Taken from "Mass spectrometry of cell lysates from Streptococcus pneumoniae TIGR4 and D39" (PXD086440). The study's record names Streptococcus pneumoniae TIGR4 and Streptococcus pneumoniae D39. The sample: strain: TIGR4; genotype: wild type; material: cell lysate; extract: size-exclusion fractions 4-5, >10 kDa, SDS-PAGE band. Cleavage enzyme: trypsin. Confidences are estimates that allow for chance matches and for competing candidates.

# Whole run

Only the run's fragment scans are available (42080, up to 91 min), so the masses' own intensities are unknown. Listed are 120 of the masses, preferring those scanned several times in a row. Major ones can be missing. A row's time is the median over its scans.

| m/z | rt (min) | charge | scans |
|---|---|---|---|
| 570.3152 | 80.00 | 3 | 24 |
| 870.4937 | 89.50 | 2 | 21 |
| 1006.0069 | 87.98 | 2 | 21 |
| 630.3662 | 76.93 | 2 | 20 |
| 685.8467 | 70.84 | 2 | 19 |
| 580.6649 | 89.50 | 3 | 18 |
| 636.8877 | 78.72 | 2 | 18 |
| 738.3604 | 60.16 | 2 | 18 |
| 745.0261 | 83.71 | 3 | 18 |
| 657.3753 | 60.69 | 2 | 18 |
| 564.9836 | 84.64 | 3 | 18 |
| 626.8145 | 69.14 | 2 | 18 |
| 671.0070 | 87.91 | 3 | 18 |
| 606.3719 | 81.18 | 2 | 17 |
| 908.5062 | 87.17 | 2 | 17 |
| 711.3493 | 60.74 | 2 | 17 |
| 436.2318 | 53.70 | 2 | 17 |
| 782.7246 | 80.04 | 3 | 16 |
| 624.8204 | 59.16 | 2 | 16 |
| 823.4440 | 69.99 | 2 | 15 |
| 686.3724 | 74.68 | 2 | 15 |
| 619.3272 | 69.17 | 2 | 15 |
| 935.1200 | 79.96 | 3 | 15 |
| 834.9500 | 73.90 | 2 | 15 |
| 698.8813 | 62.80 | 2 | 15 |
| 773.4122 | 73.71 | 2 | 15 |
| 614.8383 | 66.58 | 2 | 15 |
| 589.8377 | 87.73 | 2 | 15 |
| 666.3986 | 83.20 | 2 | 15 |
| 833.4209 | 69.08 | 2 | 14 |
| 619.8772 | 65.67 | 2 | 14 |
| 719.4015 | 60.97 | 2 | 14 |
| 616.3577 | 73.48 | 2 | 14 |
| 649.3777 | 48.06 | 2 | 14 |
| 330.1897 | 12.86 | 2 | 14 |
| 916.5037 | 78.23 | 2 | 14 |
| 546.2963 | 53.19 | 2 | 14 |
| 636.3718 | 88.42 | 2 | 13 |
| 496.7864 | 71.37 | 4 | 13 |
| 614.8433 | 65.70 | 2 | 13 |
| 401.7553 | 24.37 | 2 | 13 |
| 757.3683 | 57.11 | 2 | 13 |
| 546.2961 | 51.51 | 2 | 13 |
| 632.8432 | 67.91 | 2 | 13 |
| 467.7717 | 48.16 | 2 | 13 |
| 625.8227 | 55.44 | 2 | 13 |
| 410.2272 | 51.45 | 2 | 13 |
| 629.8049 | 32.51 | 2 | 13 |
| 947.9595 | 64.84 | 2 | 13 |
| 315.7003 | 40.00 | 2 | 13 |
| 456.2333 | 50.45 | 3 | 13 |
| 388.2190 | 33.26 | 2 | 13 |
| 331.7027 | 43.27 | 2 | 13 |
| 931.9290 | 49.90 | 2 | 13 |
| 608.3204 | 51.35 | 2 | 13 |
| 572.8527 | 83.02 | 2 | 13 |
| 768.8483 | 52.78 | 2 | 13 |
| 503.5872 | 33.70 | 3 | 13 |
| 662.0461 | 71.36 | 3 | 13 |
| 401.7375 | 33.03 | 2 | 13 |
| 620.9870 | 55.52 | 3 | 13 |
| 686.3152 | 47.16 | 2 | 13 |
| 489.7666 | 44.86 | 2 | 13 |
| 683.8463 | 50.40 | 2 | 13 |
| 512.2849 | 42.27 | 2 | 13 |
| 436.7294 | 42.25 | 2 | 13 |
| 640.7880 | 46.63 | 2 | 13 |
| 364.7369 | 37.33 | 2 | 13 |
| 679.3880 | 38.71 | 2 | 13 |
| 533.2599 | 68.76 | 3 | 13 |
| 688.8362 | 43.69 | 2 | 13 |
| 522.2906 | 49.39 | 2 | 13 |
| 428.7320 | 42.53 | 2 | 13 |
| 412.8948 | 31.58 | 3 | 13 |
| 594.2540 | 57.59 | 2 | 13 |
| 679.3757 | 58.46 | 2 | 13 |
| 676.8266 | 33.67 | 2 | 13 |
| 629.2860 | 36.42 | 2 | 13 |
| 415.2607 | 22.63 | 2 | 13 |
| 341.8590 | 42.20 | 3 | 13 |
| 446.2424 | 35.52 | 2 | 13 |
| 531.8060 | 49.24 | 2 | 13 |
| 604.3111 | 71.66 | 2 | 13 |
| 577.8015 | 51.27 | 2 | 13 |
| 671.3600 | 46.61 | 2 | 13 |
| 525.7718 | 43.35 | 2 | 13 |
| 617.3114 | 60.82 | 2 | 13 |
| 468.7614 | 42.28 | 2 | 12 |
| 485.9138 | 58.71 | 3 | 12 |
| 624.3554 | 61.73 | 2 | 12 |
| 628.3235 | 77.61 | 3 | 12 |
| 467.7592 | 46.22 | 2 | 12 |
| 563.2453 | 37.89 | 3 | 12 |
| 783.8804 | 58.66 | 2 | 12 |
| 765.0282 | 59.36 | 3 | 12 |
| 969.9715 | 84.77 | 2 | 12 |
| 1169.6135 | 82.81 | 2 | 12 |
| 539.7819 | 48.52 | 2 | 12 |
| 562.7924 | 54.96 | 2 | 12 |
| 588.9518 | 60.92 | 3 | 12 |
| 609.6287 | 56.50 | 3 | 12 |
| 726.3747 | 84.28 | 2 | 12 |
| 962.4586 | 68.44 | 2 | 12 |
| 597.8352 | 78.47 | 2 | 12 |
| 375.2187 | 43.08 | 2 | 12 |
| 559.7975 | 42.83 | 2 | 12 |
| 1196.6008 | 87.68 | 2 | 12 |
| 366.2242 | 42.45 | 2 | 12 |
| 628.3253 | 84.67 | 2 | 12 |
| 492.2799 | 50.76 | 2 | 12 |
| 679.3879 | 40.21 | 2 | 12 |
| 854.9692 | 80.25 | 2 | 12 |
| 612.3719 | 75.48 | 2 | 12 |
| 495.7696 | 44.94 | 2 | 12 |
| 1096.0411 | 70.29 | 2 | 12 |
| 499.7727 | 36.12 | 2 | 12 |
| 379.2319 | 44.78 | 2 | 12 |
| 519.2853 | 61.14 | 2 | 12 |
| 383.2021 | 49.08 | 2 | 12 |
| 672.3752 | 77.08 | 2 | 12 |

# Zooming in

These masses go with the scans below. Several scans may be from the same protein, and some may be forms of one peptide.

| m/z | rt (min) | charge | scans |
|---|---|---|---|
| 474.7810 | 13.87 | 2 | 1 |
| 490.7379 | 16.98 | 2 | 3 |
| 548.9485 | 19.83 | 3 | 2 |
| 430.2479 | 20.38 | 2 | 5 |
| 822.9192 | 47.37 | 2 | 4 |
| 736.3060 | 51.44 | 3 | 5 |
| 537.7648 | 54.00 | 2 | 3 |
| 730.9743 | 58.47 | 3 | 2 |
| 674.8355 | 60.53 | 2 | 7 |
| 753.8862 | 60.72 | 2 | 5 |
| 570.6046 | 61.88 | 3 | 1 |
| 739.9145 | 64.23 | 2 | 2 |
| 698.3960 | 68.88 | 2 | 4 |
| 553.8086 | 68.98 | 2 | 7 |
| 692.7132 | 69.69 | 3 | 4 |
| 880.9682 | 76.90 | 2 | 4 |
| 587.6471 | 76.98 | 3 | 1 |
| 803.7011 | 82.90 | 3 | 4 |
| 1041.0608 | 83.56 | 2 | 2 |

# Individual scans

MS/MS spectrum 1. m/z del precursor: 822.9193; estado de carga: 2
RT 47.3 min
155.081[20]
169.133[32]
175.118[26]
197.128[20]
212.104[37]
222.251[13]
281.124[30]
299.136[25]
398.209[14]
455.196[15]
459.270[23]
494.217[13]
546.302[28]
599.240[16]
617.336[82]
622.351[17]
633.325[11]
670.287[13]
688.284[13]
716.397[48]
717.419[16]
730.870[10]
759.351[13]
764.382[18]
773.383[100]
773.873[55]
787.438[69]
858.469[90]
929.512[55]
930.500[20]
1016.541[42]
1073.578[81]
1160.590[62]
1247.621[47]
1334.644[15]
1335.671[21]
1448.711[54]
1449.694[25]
Ranking:
- VPGGSSSGSAAAVASGQVR (0.99)
Protein: Glutamyl-tRNA(Gln) amidotransferase subunit A (gatA, Q04M41)
Marked peaks: y18²⁺ = 773.38 | y9 = 858.47 | y6 = 617.34 | y12 = 1073.58 | y8 = 787.44 | y13 = 1160.59 | y10 = 929.51 | y17 = 1448.71 | y7 = 716.40 | y14 = 1247.62 | y11 = 1016.54 | internal PGG = 212.10 | a2 = 169.13 | y5 = 546.30 | y1 = 175.12 | internal PGGS = 299.14 | y4 = 459.27 | b2 = 197.13 | internal PG = 155.08 | y18-H2O²⁺ = 764.38 | y15 = 1334.64 | b5 = 398.21

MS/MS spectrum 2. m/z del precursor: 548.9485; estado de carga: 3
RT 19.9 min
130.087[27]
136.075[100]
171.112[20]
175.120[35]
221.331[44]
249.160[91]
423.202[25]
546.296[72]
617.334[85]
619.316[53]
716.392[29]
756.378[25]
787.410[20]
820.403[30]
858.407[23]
The same neutral mass as scan 1, at another charge, but 27 min earlier. Shared peaks include scan 1's y1, y5, y6 and y7.
Ranking:
- VPGGSSSGSAAAVASGQVR (0.90)
Protein: Glutamyl-tRNA(Gln) amidotransferase subunit A (gatA, Q04M41)
Marked peaks: y6 = 617.33 | y5 = 546.30 | y1 = 175.12 | y7 = 716.39 | b11 = 858.41

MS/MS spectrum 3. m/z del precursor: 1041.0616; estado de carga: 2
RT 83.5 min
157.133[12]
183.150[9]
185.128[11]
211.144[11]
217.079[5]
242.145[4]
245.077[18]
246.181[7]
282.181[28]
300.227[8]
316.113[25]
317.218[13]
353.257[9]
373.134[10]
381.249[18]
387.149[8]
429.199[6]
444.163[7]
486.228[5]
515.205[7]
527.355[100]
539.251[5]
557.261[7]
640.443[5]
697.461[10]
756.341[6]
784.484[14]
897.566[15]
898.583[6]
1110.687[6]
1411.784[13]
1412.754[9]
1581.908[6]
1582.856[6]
Ranking:
- AIDEAGIDADNVLSGIPLAVK (0.99)
Protein: Glutamyl-tRNA(Gln) amidotransferase subunit A (gatA, Q04M41)
Marked peaks: y5 = 527.36 | internal PLA = 282.18 | internal DEA = 316.11 | internal GIPL = 381.25 | internal DE = 245.08 | y9 = 897.57 | y8 = 784.48 | y14 = 1411.78 | y3 = 317.22 | a2 = 157.13 | internal IP = 211.14 | b2 = 185.13 | internal DEAG = 373.13 | y7 = 697.46 | internal IP-CO = 183.15 | y2 = 246.18 | b6 = 557.26 | b4 = 429.20 | y16 = 1581.91 | y11 = 1110.69 | b6-H2O = 539.25 | y6 = 640.44

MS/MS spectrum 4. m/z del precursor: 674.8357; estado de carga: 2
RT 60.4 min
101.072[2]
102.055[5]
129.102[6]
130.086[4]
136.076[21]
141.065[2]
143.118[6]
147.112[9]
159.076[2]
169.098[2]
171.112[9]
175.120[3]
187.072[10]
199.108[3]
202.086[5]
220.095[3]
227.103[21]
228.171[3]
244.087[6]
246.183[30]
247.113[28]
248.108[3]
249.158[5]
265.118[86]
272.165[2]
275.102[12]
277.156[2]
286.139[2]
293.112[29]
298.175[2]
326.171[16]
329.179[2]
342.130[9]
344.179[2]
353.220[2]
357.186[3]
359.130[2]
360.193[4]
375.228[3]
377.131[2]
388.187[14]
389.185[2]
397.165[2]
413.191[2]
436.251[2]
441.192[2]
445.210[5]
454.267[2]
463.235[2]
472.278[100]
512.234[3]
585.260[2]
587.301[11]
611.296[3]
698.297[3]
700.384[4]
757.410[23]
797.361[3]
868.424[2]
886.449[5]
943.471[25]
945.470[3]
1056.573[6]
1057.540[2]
Ranking:
- EYLGEGIDPEVK (0.99)
Protein: Glutamyl-tRNA(Gln) amidotransferase subunit A (gatA, Q04M41)
Marked peaks: y4 = 472.28 | a2 = 265.12 | y2 = 246.18 | b2 = 293.11 | y9 = 943.47 | y7 = 757.41 | immonium Y = 136.08 | internal PE = 227.10 | internal IDP = 326.17 | b3-H2O = 388.19 | b2-H2O = 275.10 | y5 = 587.30 | internal GE = 187.07 | y1 = 147.11 | internal DPE = 342.13 | internal LG = 171.11 | y10 = 1056.57 | y1-H2O = 129.10 | internal LG-CO = 143.12 | y8 = 886.45 | a1 = 102.06 | internal YL-CO = 249.16 | b4-H2O = 445.21 | y1-NH3 = 130.09 | y6 = 700.38 | y3 = 375.23 | internal PE-CO = 199.11 | y2-H2O = 228.17 | internal GE-CO = 159.08 | y4-H2O = 454.27 | internal GID = 286.14 | y8-H2O = 868.42 | internal YL = 277.16 | y9-H2O²⁺ = 463.24

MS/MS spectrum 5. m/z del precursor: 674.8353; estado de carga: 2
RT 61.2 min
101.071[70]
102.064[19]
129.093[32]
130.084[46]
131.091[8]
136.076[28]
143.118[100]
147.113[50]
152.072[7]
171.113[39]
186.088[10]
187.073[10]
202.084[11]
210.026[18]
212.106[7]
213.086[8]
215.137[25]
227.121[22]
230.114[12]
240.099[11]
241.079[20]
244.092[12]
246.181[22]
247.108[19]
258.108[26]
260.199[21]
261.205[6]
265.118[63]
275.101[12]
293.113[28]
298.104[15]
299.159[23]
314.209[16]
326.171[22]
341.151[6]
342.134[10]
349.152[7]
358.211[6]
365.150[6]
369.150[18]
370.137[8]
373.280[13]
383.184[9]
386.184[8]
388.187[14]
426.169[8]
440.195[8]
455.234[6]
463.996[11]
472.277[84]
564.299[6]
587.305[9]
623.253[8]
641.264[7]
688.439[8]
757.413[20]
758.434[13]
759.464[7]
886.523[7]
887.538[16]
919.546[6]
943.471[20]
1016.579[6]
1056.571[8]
The same precursor as scan 4. Recurring here: scan 4's b2, y1, y2, y4, y5, y7, y9 and y10.
Ranking:
- EYLGEGIDPEVK (0.99)
Protein: Glutamyl-tRNA(Gln) amidotransferase subunit A (gatA, Q04M41)
Marked peaks: y4 = 472.28 | a2 = 265.12 | y1 = 147.11 | y1-NH3 = 130.08 | b2 = 293.11 | immonium Y = 136.08 | internal IDP = 326.17 | y2 = 246.18 | y7 = 757.41 | y9 = 943.47 | b3-H2O = 388.19 | b2-H2O = 275.10 | internal GEG = 244.09 | y5 = 587.31 | y10 = 1056.57

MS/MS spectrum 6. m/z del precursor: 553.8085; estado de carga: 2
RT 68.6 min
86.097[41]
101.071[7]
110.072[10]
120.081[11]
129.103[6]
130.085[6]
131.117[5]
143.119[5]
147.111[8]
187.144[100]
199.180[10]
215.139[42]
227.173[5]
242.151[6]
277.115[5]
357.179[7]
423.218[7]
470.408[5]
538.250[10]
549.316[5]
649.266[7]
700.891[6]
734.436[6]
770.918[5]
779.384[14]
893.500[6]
Ranking:
- TLIIQDFEK (0.99)
Protein: Glutamyl-tRNA(Gln) amidotransferase subunit A (gatA, Q04M41)
Marked peaks: a2 = 187.14 | b2 = 215.14 | immonium L/I = 86.10 | y6 = 779.38 | immonium F = 120.08 | internal LI-CO = 199.18 | y4 = 538.25 | y1 = 147.11 | immonium Q = 101.07 | y3 = 423.22 | y5-NH3 = 649.27 | y1-NH3 = 130.09 | internal LI = 227.17 | internal FE = 277.12

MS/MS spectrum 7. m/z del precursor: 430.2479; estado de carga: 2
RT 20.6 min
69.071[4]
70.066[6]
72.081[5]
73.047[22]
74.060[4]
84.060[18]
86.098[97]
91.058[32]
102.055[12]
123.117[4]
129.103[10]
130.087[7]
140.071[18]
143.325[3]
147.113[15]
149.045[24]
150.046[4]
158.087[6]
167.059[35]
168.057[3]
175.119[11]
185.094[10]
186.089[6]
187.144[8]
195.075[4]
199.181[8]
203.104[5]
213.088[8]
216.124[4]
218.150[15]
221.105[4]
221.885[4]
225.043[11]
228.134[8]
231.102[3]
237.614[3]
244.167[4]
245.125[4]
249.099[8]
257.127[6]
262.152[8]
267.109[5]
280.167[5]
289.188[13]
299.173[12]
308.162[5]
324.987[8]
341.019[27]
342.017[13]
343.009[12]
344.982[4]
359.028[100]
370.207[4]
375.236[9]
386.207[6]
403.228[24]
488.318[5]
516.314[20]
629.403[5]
Ranking:
- ETILNAAK (0.99)
Protein: Glutamyl-tRNA(Gln) amidotransferase subunit A (gatA, Q04M41)
Marked peaks: immonium L/I = 86.10 | y4 = 403.23 | y5 = 516.31 | y2 = 218.15 | y1 = 147.11 | y3 = 289.19 | internal LNA = 299.17 | a1 = 102.06 | y1-H2O = 129.10 | b2-H2O = 213.09 | y1-NH3 = 130.09 | y4-NH3 = 386.21 | internal NAA = 257.13 | a2 = 203.10 | y6 = 629.40 | internal LNAA = 370.21 | immonium T = 74.06

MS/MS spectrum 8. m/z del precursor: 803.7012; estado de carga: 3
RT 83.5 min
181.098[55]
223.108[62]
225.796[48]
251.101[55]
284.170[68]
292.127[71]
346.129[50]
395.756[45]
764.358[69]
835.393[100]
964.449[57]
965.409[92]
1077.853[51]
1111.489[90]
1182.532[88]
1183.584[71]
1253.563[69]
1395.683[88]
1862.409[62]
Ranking:
- YSEETIYQAAAAFEATTDYHK (0.90)
Protein: a variant or close relative of Glutamyl-tRNA(Gln) amidotransferase subunit A (gatA, Q04M41)
Marked peaks: y7 = 835.39 | y9 = 1111.49 | y10 = 1182.53 | internal YQ = 292.13 | y6 = 764.36 | y11 = 1253.56 | y2 = 284.17 | a2 = 223.11 | y8 = 964.45 | b2 = 251.10

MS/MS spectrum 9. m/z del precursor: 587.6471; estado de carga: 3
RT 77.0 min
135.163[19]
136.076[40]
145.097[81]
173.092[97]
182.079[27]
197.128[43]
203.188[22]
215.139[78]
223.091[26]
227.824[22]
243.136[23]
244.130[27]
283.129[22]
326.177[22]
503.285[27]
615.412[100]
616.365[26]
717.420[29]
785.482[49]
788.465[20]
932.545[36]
Ranking:
- EISATELTQATLENIK (0.90)
Protein: Glutamyl-tRNA(Gln) amidotransferase subunit A (gatA, Q04M41)
Marked peaks: a2 = 215.14 | y6 = 717.42 | y4 = 503.29 | y5 = 616.37 | b2 = 243.14 | y7 = 788.47

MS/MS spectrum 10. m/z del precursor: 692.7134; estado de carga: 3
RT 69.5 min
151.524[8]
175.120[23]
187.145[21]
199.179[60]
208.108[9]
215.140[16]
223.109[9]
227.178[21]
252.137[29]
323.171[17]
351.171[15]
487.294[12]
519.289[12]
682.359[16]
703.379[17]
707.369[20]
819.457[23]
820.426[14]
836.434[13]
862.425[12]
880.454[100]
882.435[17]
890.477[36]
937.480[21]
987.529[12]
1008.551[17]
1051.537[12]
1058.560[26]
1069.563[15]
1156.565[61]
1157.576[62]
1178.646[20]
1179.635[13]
Ranking:
- QPAAFNGIVGLKPTYGTVSR (0.90)
Protein: Glutamyl-tRNA(Gln) amidotransferase subunit A (gatA, Q04M41)
Marked peaks: y8 = 880.45 | y17²⁺ = 890.48 | y1 = 175.12 | b10-H2O = 937.48 | y11 = 1178.65 | y9 = 1008.55 | y6 = 682.36 | b4-NH3 = 351.17 | b12-NH3 = 1179.64 | y5 = 519.29 | b11-NH3 = 1051.54 | y8-H2O = 862.43 | b2-H2O = 208.11

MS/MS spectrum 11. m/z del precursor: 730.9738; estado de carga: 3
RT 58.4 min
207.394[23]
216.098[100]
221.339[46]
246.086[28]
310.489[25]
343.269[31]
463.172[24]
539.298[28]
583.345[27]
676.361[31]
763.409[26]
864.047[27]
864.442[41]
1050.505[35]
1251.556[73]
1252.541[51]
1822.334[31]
Ranking:
- TNMDEFAMGGSGETSHYGATK (0.60)
Protein: Glutamyl-tRNA(Gln) amidotransferase subunit A (gatA, Q04M41), if the peptide is right
Marked peaks: b2 = 216.10 | y13 = 1251.56 | y10 = 1050.51

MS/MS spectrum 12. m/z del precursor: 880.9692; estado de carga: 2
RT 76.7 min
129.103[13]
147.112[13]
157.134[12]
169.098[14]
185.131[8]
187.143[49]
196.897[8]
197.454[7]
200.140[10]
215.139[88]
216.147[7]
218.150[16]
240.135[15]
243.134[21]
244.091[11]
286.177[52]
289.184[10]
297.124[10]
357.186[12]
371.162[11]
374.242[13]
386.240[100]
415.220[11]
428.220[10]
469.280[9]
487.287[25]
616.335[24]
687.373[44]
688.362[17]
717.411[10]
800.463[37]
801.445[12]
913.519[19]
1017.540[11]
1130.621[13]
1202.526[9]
Ranking:
- EISATELTQATLENIK (0.90)
Protein: Glutamyl-tRNA(Gln) amidotransferase subunit A (gatA, Q04M41)
Marked peaks: a2 = 215.14 | b2 = 243.13 | y3 = 374.24 | y10 = 1130.62 | y1-H2O = 129.10 | y1 = 147.11 | y9 = 1017.54 | internal ATEL = 415.22 | y6 = 717.41
Probably mixed in: TLAIGGDNSSNDGVLENALIAETPAAK, 3+, precursor 881.11. Ions: y2 = 218.15 | b3 = 286.18 | y3 = 289.18 | y4 = 386.24 | y5 = 487.29 | b13 = 1202.53

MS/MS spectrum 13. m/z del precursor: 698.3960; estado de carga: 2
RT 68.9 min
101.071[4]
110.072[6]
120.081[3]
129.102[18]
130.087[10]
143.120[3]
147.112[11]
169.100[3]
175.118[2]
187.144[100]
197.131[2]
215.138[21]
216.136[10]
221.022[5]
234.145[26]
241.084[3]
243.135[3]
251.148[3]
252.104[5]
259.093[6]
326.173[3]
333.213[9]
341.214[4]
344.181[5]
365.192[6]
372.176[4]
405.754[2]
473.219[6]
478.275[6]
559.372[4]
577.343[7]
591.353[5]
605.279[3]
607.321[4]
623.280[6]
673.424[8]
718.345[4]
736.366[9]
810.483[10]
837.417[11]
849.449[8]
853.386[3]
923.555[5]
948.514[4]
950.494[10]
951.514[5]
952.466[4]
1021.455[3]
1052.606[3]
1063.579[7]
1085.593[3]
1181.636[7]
Ranking:
- TIEELHNLLVSK (0.99)
Protein: Glutamyl-tRNA(Gln) amidotransferase subunit A (gatA, Q04M41)
Marked peaks: a2 = 187.14 | y2 = 234.15 | b2 = 215.14 | y1-H2O = 129.10 | b7 = 837.42 | y1 = 147.11 | y7 = 810.48 | b8 = 950.49 | y2-H2O = 216.14 | y1-NH3 = 130.09 | y3 = 333.21 | y6 = 673.42 | y10 = 1181.64 | b9 = 1063.58 | b4 = 473.22 | internal LHN = 365.19 | internal LHNL = 478.28 | immonium H = 110.07 | internal EE = 259.09 | y8 = 923.56 | b3 = 344.18 | y5 = 559.37 | internal IEE = 372.18 | b3-H2O = 326.17 | internal IE = 243.14 | internal LH = 251.15 | y9 = 1052.61 | b2-H2O = 197.13

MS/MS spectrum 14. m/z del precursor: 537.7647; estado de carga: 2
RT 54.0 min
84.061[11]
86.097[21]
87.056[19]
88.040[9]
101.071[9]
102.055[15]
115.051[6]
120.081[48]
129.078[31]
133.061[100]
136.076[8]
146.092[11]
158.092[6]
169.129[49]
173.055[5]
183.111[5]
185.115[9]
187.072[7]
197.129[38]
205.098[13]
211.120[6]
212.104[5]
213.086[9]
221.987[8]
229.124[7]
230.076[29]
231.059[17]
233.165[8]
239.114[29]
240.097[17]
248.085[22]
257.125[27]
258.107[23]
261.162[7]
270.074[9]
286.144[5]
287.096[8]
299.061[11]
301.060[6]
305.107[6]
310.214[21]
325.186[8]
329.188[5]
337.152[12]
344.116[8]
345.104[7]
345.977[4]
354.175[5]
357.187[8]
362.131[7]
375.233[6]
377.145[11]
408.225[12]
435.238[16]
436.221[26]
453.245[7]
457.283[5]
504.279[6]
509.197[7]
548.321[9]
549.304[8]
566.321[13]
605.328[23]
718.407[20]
Ranking:
- QQPVIFGGDN (0.99)
Protein: Glutamyl-tRNA(Gln) amidotransferase subunit A (gatA, Q04M41)
Marked peaks: y1 = 133.06 | immonium F = 120.08 | internal PV = 197.13 | y2-H2O = 230.08 | b2-H2O = 239.11 | b2 = 257.13 | b4-NH3 = 436.22 | y2 = 248.09 | immonium L/I = 86.10 | internal PVI = 310.21 | immonium N = 87.06 | b2-NH3 = 240.10 | y2-NH3 = 231.06 | b4-H2O = 435.24 | internal FG = 205.10 | b5 = 566.32 | b3-NH3 = 337.15 | internal FGGD = 377.15 | b5-H2O = 548.32 | a1 = 101.07 | immonium D = 88.04 | internal QPV = 325.19 | y3-H2O = 287.10 | b5-NH3 = 549.30 | y4-H2O = 344.12 | b4 = 453.25 | y4-NH3 = 345.10 | y4 = 362.13 | y5 = 509.20 | y1-H2O = 115.05 | y3 = 305.11 | b3 = 354.18 | internal GD = 173.06 | internal PVIF = 457.28
Probably mixed in: AGEVITELSR, 2+, precursor 537.79. Ions: b3 = 258.11 | y3 = 375.23 | y4 = 504.28 | y6 = 718.41

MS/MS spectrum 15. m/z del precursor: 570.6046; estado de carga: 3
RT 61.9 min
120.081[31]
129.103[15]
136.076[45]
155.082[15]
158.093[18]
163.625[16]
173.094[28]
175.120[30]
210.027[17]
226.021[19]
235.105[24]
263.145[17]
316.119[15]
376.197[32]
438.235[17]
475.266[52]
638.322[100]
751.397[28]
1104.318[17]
Ranking:
- AEDATNLDEIYVNSR (0.90)
Protein: Glutamyl-tRNA(Gln) amidotransferase subunit A (gatA, Q04M41)
Marked peaks: y5 = 638.32 | y4 = 475.27 | immonium Y = 136.08 | y3 = 376.20 | y1 = 175.12 | a2 = 173.09 | y6 = 751.40 | y1-NH3 = 158.09 | b3 = 316.12

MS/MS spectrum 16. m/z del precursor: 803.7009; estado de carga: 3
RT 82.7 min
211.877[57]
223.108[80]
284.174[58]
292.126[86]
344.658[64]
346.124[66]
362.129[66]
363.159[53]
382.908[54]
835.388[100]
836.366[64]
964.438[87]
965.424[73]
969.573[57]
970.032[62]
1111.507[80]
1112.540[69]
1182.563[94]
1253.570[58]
Same precursor as scan 8. The peaks in common include scan 8's y2, y7, y8, y9 and y11.
Ranking:
- YSEETIYQAAAAFEATTDYHK (0.90)
Protein: a variant or close relative of Glutamyl-tRNA(Gln) amidotransferase subunit A (gatA, Q04M41)
Marked peaks: y7 = 835.39 | y10 = 1182.56 | y8 = 964.44 | a2 = 223.11 | y9 = 1111.51 | b3-H2O = 362.13 | internal SEE = 346.12 | y2 = 284.17 | y11 = 1253.57

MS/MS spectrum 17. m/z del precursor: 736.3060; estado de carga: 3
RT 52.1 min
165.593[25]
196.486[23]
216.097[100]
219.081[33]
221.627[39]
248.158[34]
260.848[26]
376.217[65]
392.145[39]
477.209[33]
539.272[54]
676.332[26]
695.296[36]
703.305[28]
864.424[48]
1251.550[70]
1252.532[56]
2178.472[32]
Ranking:
- TNM[+15.9949]DEFAMGGSGETSHYGATK (0.45)
- TNMDEFAM[+15.9949]GGSGETSHYGATK (0.45)
Protein: Glutamyl-tRNA(Gln) amidotransferase subunit A (gatA, Q04M41)
Marked peaks under the best match: b2 = 216.10 | y13 = 1251.55 | y4 = 376.22 | y5 = 539.27 | y8 = 864.42 | internal DEF = 392.15 | y2 = 248.16 | y6 = 676.33

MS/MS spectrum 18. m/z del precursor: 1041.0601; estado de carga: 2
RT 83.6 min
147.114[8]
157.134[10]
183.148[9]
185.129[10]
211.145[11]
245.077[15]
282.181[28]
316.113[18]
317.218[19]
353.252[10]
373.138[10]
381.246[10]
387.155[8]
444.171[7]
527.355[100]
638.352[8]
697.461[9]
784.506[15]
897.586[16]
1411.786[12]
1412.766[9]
Same precursor as scan 3 and at about the same time. Shared peaks include scan 3's b2, y3, y5, y7, y9 and y14.
Ranking:
- AIDEAGIDADNVLSGIPLAVK (0.90)
Protein: Glutamyl-tRNA(Gln) amidotransferase subunit A (gatA, Q04M41)
Marked peaks: y5 = 527.36 | internal PLA = 282.18 | y3 = 317.22 | internal DEA = 316.11 | y9 = 897.59 | internal DE = 245.08 | y8 = 784.51 | y14 = 1411.79 | internal IP = 211.15 | a2 = 157.13 | b2 = 185.13 | internal DEAG = 373.14 | y7 = 697.46 | y1 = 147.11

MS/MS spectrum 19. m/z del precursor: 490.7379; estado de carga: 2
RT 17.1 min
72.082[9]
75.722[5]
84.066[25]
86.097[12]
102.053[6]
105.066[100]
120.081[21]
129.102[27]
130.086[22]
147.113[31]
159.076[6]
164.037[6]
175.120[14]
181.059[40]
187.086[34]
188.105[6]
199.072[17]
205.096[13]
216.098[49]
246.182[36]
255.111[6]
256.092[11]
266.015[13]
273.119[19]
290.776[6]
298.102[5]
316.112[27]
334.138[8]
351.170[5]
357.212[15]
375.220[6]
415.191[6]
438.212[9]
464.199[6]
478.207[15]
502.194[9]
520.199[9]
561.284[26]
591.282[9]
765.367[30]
Ranking:
- SQGFGEEVK (0.99)
Protein: Glutamyl-tRNA(Gln) amidotransferase subunit A (gatA, Q04M41)
Marked peaks: b2 = 216.10 | y2 = 246.18 | y1 = 147.11 | y7 = 765.37 | y1-H2O = 129.10 | internal GEE = 316.11 | y5 = 561.28 | y1-NH3 = 130.09 | immonium F = 120.08 | b3 = 273.12 | b2-NH3 = 199.07 | y3-H2O = 357.21 | internal GF = 205.10 | b3-NH3 = 256.09 | immonium V = 72.08 | y8-H2O²⁺ = 438.21 | internal FGE = 334.14 | a2 = 188.11 | b3-H2O = 255.11 | y3 = 375.22 | immonium E = 102.05 | internal GEE-H2O = 298.10

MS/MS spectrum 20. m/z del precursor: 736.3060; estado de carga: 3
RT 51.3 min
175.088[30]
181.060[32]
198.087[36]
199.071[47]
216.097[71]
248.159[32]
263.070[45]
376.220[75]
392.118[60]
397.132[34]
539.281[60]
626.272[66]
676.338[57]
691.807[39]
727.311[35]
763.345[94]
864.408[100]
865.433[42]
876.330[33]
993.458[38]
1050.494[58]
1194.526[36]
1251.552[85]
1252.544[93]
Ranking:
- TNM[+15.9949]DEFAMGGSGETSHYGATK (0.95)
Protein: Glutamyl-tRNA(Gln) amidotransferase subunit A (gatA, Q04M41)
Marked peaks: y8 = 864.41 | y13 = 1251.55 | y4 = 376.22 | b2 = 216.10 | y13²⁺ = 626.27 | y5 = 539.28 | y10 = 1050.49 | y6 = 676.34 | b2-NH3 = 199.07 | internal M[+15.9949]D = 263.07 | y14²⁺ = 691.81 | y9 = 993.46 | y12 = 1194.53 | b2-H2O = 198.09 | y15²⁺ = 727.31 | y2 = 248.16

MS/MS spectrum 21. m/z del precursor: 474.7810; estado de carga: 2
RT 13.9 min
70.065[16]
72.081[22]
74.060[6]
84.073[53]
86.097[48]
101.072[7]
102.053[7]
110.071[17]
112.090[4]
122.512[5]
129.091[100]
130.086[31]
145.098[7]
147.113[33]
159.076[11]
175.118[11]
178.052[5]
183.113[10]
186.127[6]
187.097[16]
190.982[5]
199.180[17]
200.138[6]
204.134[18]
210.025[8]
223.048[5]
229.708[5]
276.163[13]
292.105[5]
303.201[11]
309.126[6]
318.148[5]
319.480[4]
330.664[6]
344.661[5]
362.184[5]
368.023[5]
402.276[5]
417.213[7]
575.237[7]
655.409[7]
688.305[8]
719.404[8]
Ranking:
- TKGM[+15.9949]IVVGK (0.99)
Protein: Glutamyl-tRNA(Gln) amidotransferase subunit A (gatA, Q04M41)
Marked peaks: immonium L/I = 86.10 | y1 = 147.11 | y1-NH3 = 130.09 | immonium V = 72.08 | y2 = 204.13 | y3 = 303.20 | y7 = 719.40 | a1 = 74.06 | internal GM[+15.9949]I = 318.15 | y4 = 402.28

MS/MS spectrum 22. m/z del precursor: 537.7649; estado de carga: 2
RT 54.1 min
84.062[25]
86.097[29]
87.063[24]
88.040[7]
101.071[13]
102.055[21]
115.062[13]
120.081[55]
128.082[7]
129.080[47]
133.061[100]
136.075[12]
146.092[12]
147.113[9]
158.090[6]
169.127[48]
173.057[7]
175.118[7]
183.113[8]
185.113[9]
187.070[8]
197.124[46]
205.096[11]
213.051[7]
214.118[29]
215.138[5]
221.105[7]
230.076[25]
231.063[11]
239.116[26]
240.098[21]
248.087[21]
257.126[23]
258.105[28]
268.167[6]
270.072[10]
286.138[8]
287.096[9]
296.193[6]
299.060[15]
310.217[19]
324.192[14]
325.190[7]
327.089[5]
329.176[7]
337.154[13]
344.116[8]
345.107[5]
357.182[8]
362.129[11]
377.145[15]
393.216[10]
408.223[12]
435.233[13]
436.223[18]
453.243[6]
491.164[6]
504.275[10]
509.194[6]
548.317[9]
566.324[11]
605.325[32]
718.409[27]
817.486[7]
Same precursor as scan 14 and at about the same time. Shared peaks include scan 14's b2, b4, b5, y1, y2, y4 and y5.
Ranking:
- QQPVIFGGDN (0.99)
Protein: Glutamyl-tRNA(Gln) amidotransferase subunit A (gatA, Q04M41)
Marked peaks: y1 = 133.06 | immonium F = 120.08 | immonium L/I = 86.10 | b2-H2O = 239.12 | y2-H2O = 230.08 | b2 = 257.13 | y2 = 248.09 | b2-NH3 = 240.10 | b4-NH3 = 436.22 | internal FGGD = 377.15 | b4-H2O = 435.23 | a1 = 101.07 | b3-NH3 = 337.15 | y2-NH3 = 231.06 | b5 = 566.32 | y4 = 362.13 | internal FG = 205.10 | y3-H2O = 287.10 | b5-H2O = 548.32 | y4-H2O = 344.12 | immonium D = 88.04 | internal GD = 173.06 | y5 = 509.19 | b4 = 453.24 | y4-NH3 = 345.11
Probably mixed in: AGEVITELSR, 2+, precursor 537.79. Ions: y1 = 175.12 | b3 = 258.11 | y4 = 504.28 | y5 = 605.33 | y6 = 718.41

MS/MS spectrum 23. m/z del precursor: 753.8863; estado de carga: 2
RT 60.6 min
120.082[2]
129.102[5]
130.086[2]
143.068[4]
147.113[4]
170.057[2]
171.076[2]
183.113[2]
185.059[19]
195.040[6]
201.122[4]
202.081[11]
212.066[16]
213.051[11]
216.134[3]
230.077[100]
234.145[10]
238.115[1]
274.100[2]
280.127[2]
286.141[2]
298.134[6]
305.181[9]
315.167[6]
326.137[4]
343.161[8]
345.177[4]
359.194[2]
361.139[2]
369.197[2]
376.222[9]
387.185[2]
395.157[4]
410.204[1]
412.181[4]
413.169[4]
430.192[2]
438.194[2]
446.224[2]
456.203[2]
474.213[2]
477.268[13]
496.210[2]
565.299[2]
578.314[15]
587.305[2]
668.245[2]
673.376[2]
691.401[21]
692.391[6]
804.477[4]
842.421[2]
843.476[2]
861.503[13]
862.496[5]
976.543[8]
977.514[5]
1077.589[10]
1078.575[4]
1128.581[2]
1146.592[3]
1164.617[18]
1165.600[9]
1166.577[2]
Ranking:
- DNISTDGILTTAASK (0.99)
Protein: Glutamyl-tRNA(Gln) amidotransferase subunit A (gatA, Q04M41)
Marked peaks: b2 = 230.08 | y7 = 691.40 | y12 = 1164.62 | b2-H2O = 212.07 | y6 = 578.31 | y5 = 477.27 | y9 = 861.50 | a2 = 202.08 | b2-NH3 = 213.05 | y11 = 1077.59 | y2 = 234.15 | y4 = 376.22 | y3 = 305.18 | y10 = 976.54 | b3 = 343.16 | a3 = 315.17 | y1-H2O = 129.10 | b4-NH3 = 413.17 | internal IS = 201.12 | y1 = 147.11 | y8 = 804.48 | b4-H2O = 412.18 | internal TTAA = 345.18 | b3-NH3 = 326.14 | y2-H2O = 216.13 | y12-H2O = 1146.59 | b4 = 430.19 | y7-H2O = 673.38 | internal TDGI = 387.19 | y1-NH3 = 130.09 | internal DGI = 286.14 | y4-NH3 = 359.19 | internal IS-H2O = 183.11

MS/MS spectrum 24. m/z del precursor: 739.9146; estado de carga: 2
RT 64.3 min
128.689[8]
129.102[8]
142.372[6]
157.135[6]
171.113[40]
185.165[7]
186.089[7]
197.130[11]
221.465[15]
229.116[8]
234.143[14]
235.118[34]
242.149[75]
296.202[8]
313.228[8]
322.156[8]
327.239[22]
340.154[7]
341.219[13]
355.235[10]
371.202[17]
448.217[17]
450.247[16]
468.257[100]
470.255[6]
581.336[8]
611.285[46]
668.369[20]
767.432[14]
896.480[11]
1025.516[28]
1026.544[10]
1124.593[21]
Ranking:
- LGAIVEEVSLPHSK (0.99)
Protein: Glutamyl-tRNA(Gln) amidotransferase subunit A (gatA, Q04M41)
Marked peaks: y4 = 468.26 | b3 = 242.15 | b2 = 171.11 | internal PH = 235.12 | y9 = 1025.52 | a4 = 327.24 | y10 = 1124.59 | y6 = 668.37 | y3 = 371.20 | y4-H2O = 450.25 | y2 = 234.14 | y7 = 767.43 | internal GAIV = 341.22 | y8 = 896.48 | b4 = 355.24 | y5 = 581.34 | internal VE = 229.12 | y1-H2O = 129.10

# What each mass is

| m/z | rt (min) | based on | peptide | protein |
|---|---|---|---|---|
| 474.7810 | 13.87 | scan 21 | TKGM[+15.9949]IVVGK | gatA |
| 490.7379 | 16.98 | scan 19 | SQGFGEEVK | gatA |
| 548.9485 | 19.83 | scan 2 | VPGGSSSGSAAAVASGQVR | gatA |
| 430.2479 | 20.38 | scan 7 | ETILNAAK | gatA |
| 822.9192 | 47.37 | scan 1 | VPGGSSSGSAAAVASGQVR | gatA |
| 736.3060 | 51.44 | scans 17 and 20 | TNM[+15.9949]DEFAMGGSGETSHYGATK | gatA |
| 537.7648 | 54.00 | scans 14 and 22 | QQPVIFGGDN | gatA |
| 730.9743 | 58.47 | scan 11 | TNMDEFAMGGSGETSHYGATK (uncertain) | gatA, if the peptide is right |
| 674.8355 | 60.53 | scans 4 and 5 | EYLGEGIDPEVK | gatA |
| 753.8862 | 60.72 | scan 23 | DNISTDGILTTAASK | gatA |
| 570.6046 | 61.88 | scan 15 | AEDATNLDEIYVNSR | gatA |
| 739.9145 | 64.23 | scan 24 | LGAIVEEVSLPHSK | gatA |
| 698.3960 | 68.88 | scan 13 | TIEELHNLLVSK | gatA |
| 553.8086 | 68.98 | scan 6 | TLIIQDFEK | gatA |
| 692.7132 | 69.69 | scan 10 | QPAAFNGIVGLKPTYGTVSR | gatA |
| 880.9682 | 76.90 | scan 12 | EISATELTQATLENIK | gatA |
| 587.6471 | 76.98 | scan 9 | EISATELTQATLENIK | gatA |
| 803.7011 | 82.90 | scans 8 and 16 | YSEETIYQAAAAFEATTDYHK | a variant or close relative of gatA |
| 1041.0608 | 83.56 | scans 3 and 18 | AIDEAGIDADNVLSGIPLAVK | gatA |

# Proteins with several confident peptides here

- Scans 1, 2, 3, 4, 5, 6, 7, 8, 9, 10, 12, 13, 14, 15, 16, 17, 18, 19, 20, 21, 22, 23 and 24: 16 peptides of Glutamyl-tRNA(Gln) amidotransferase subunit A (gatA, Q04M41) or of its close relatives. Scan 11 may belong here too.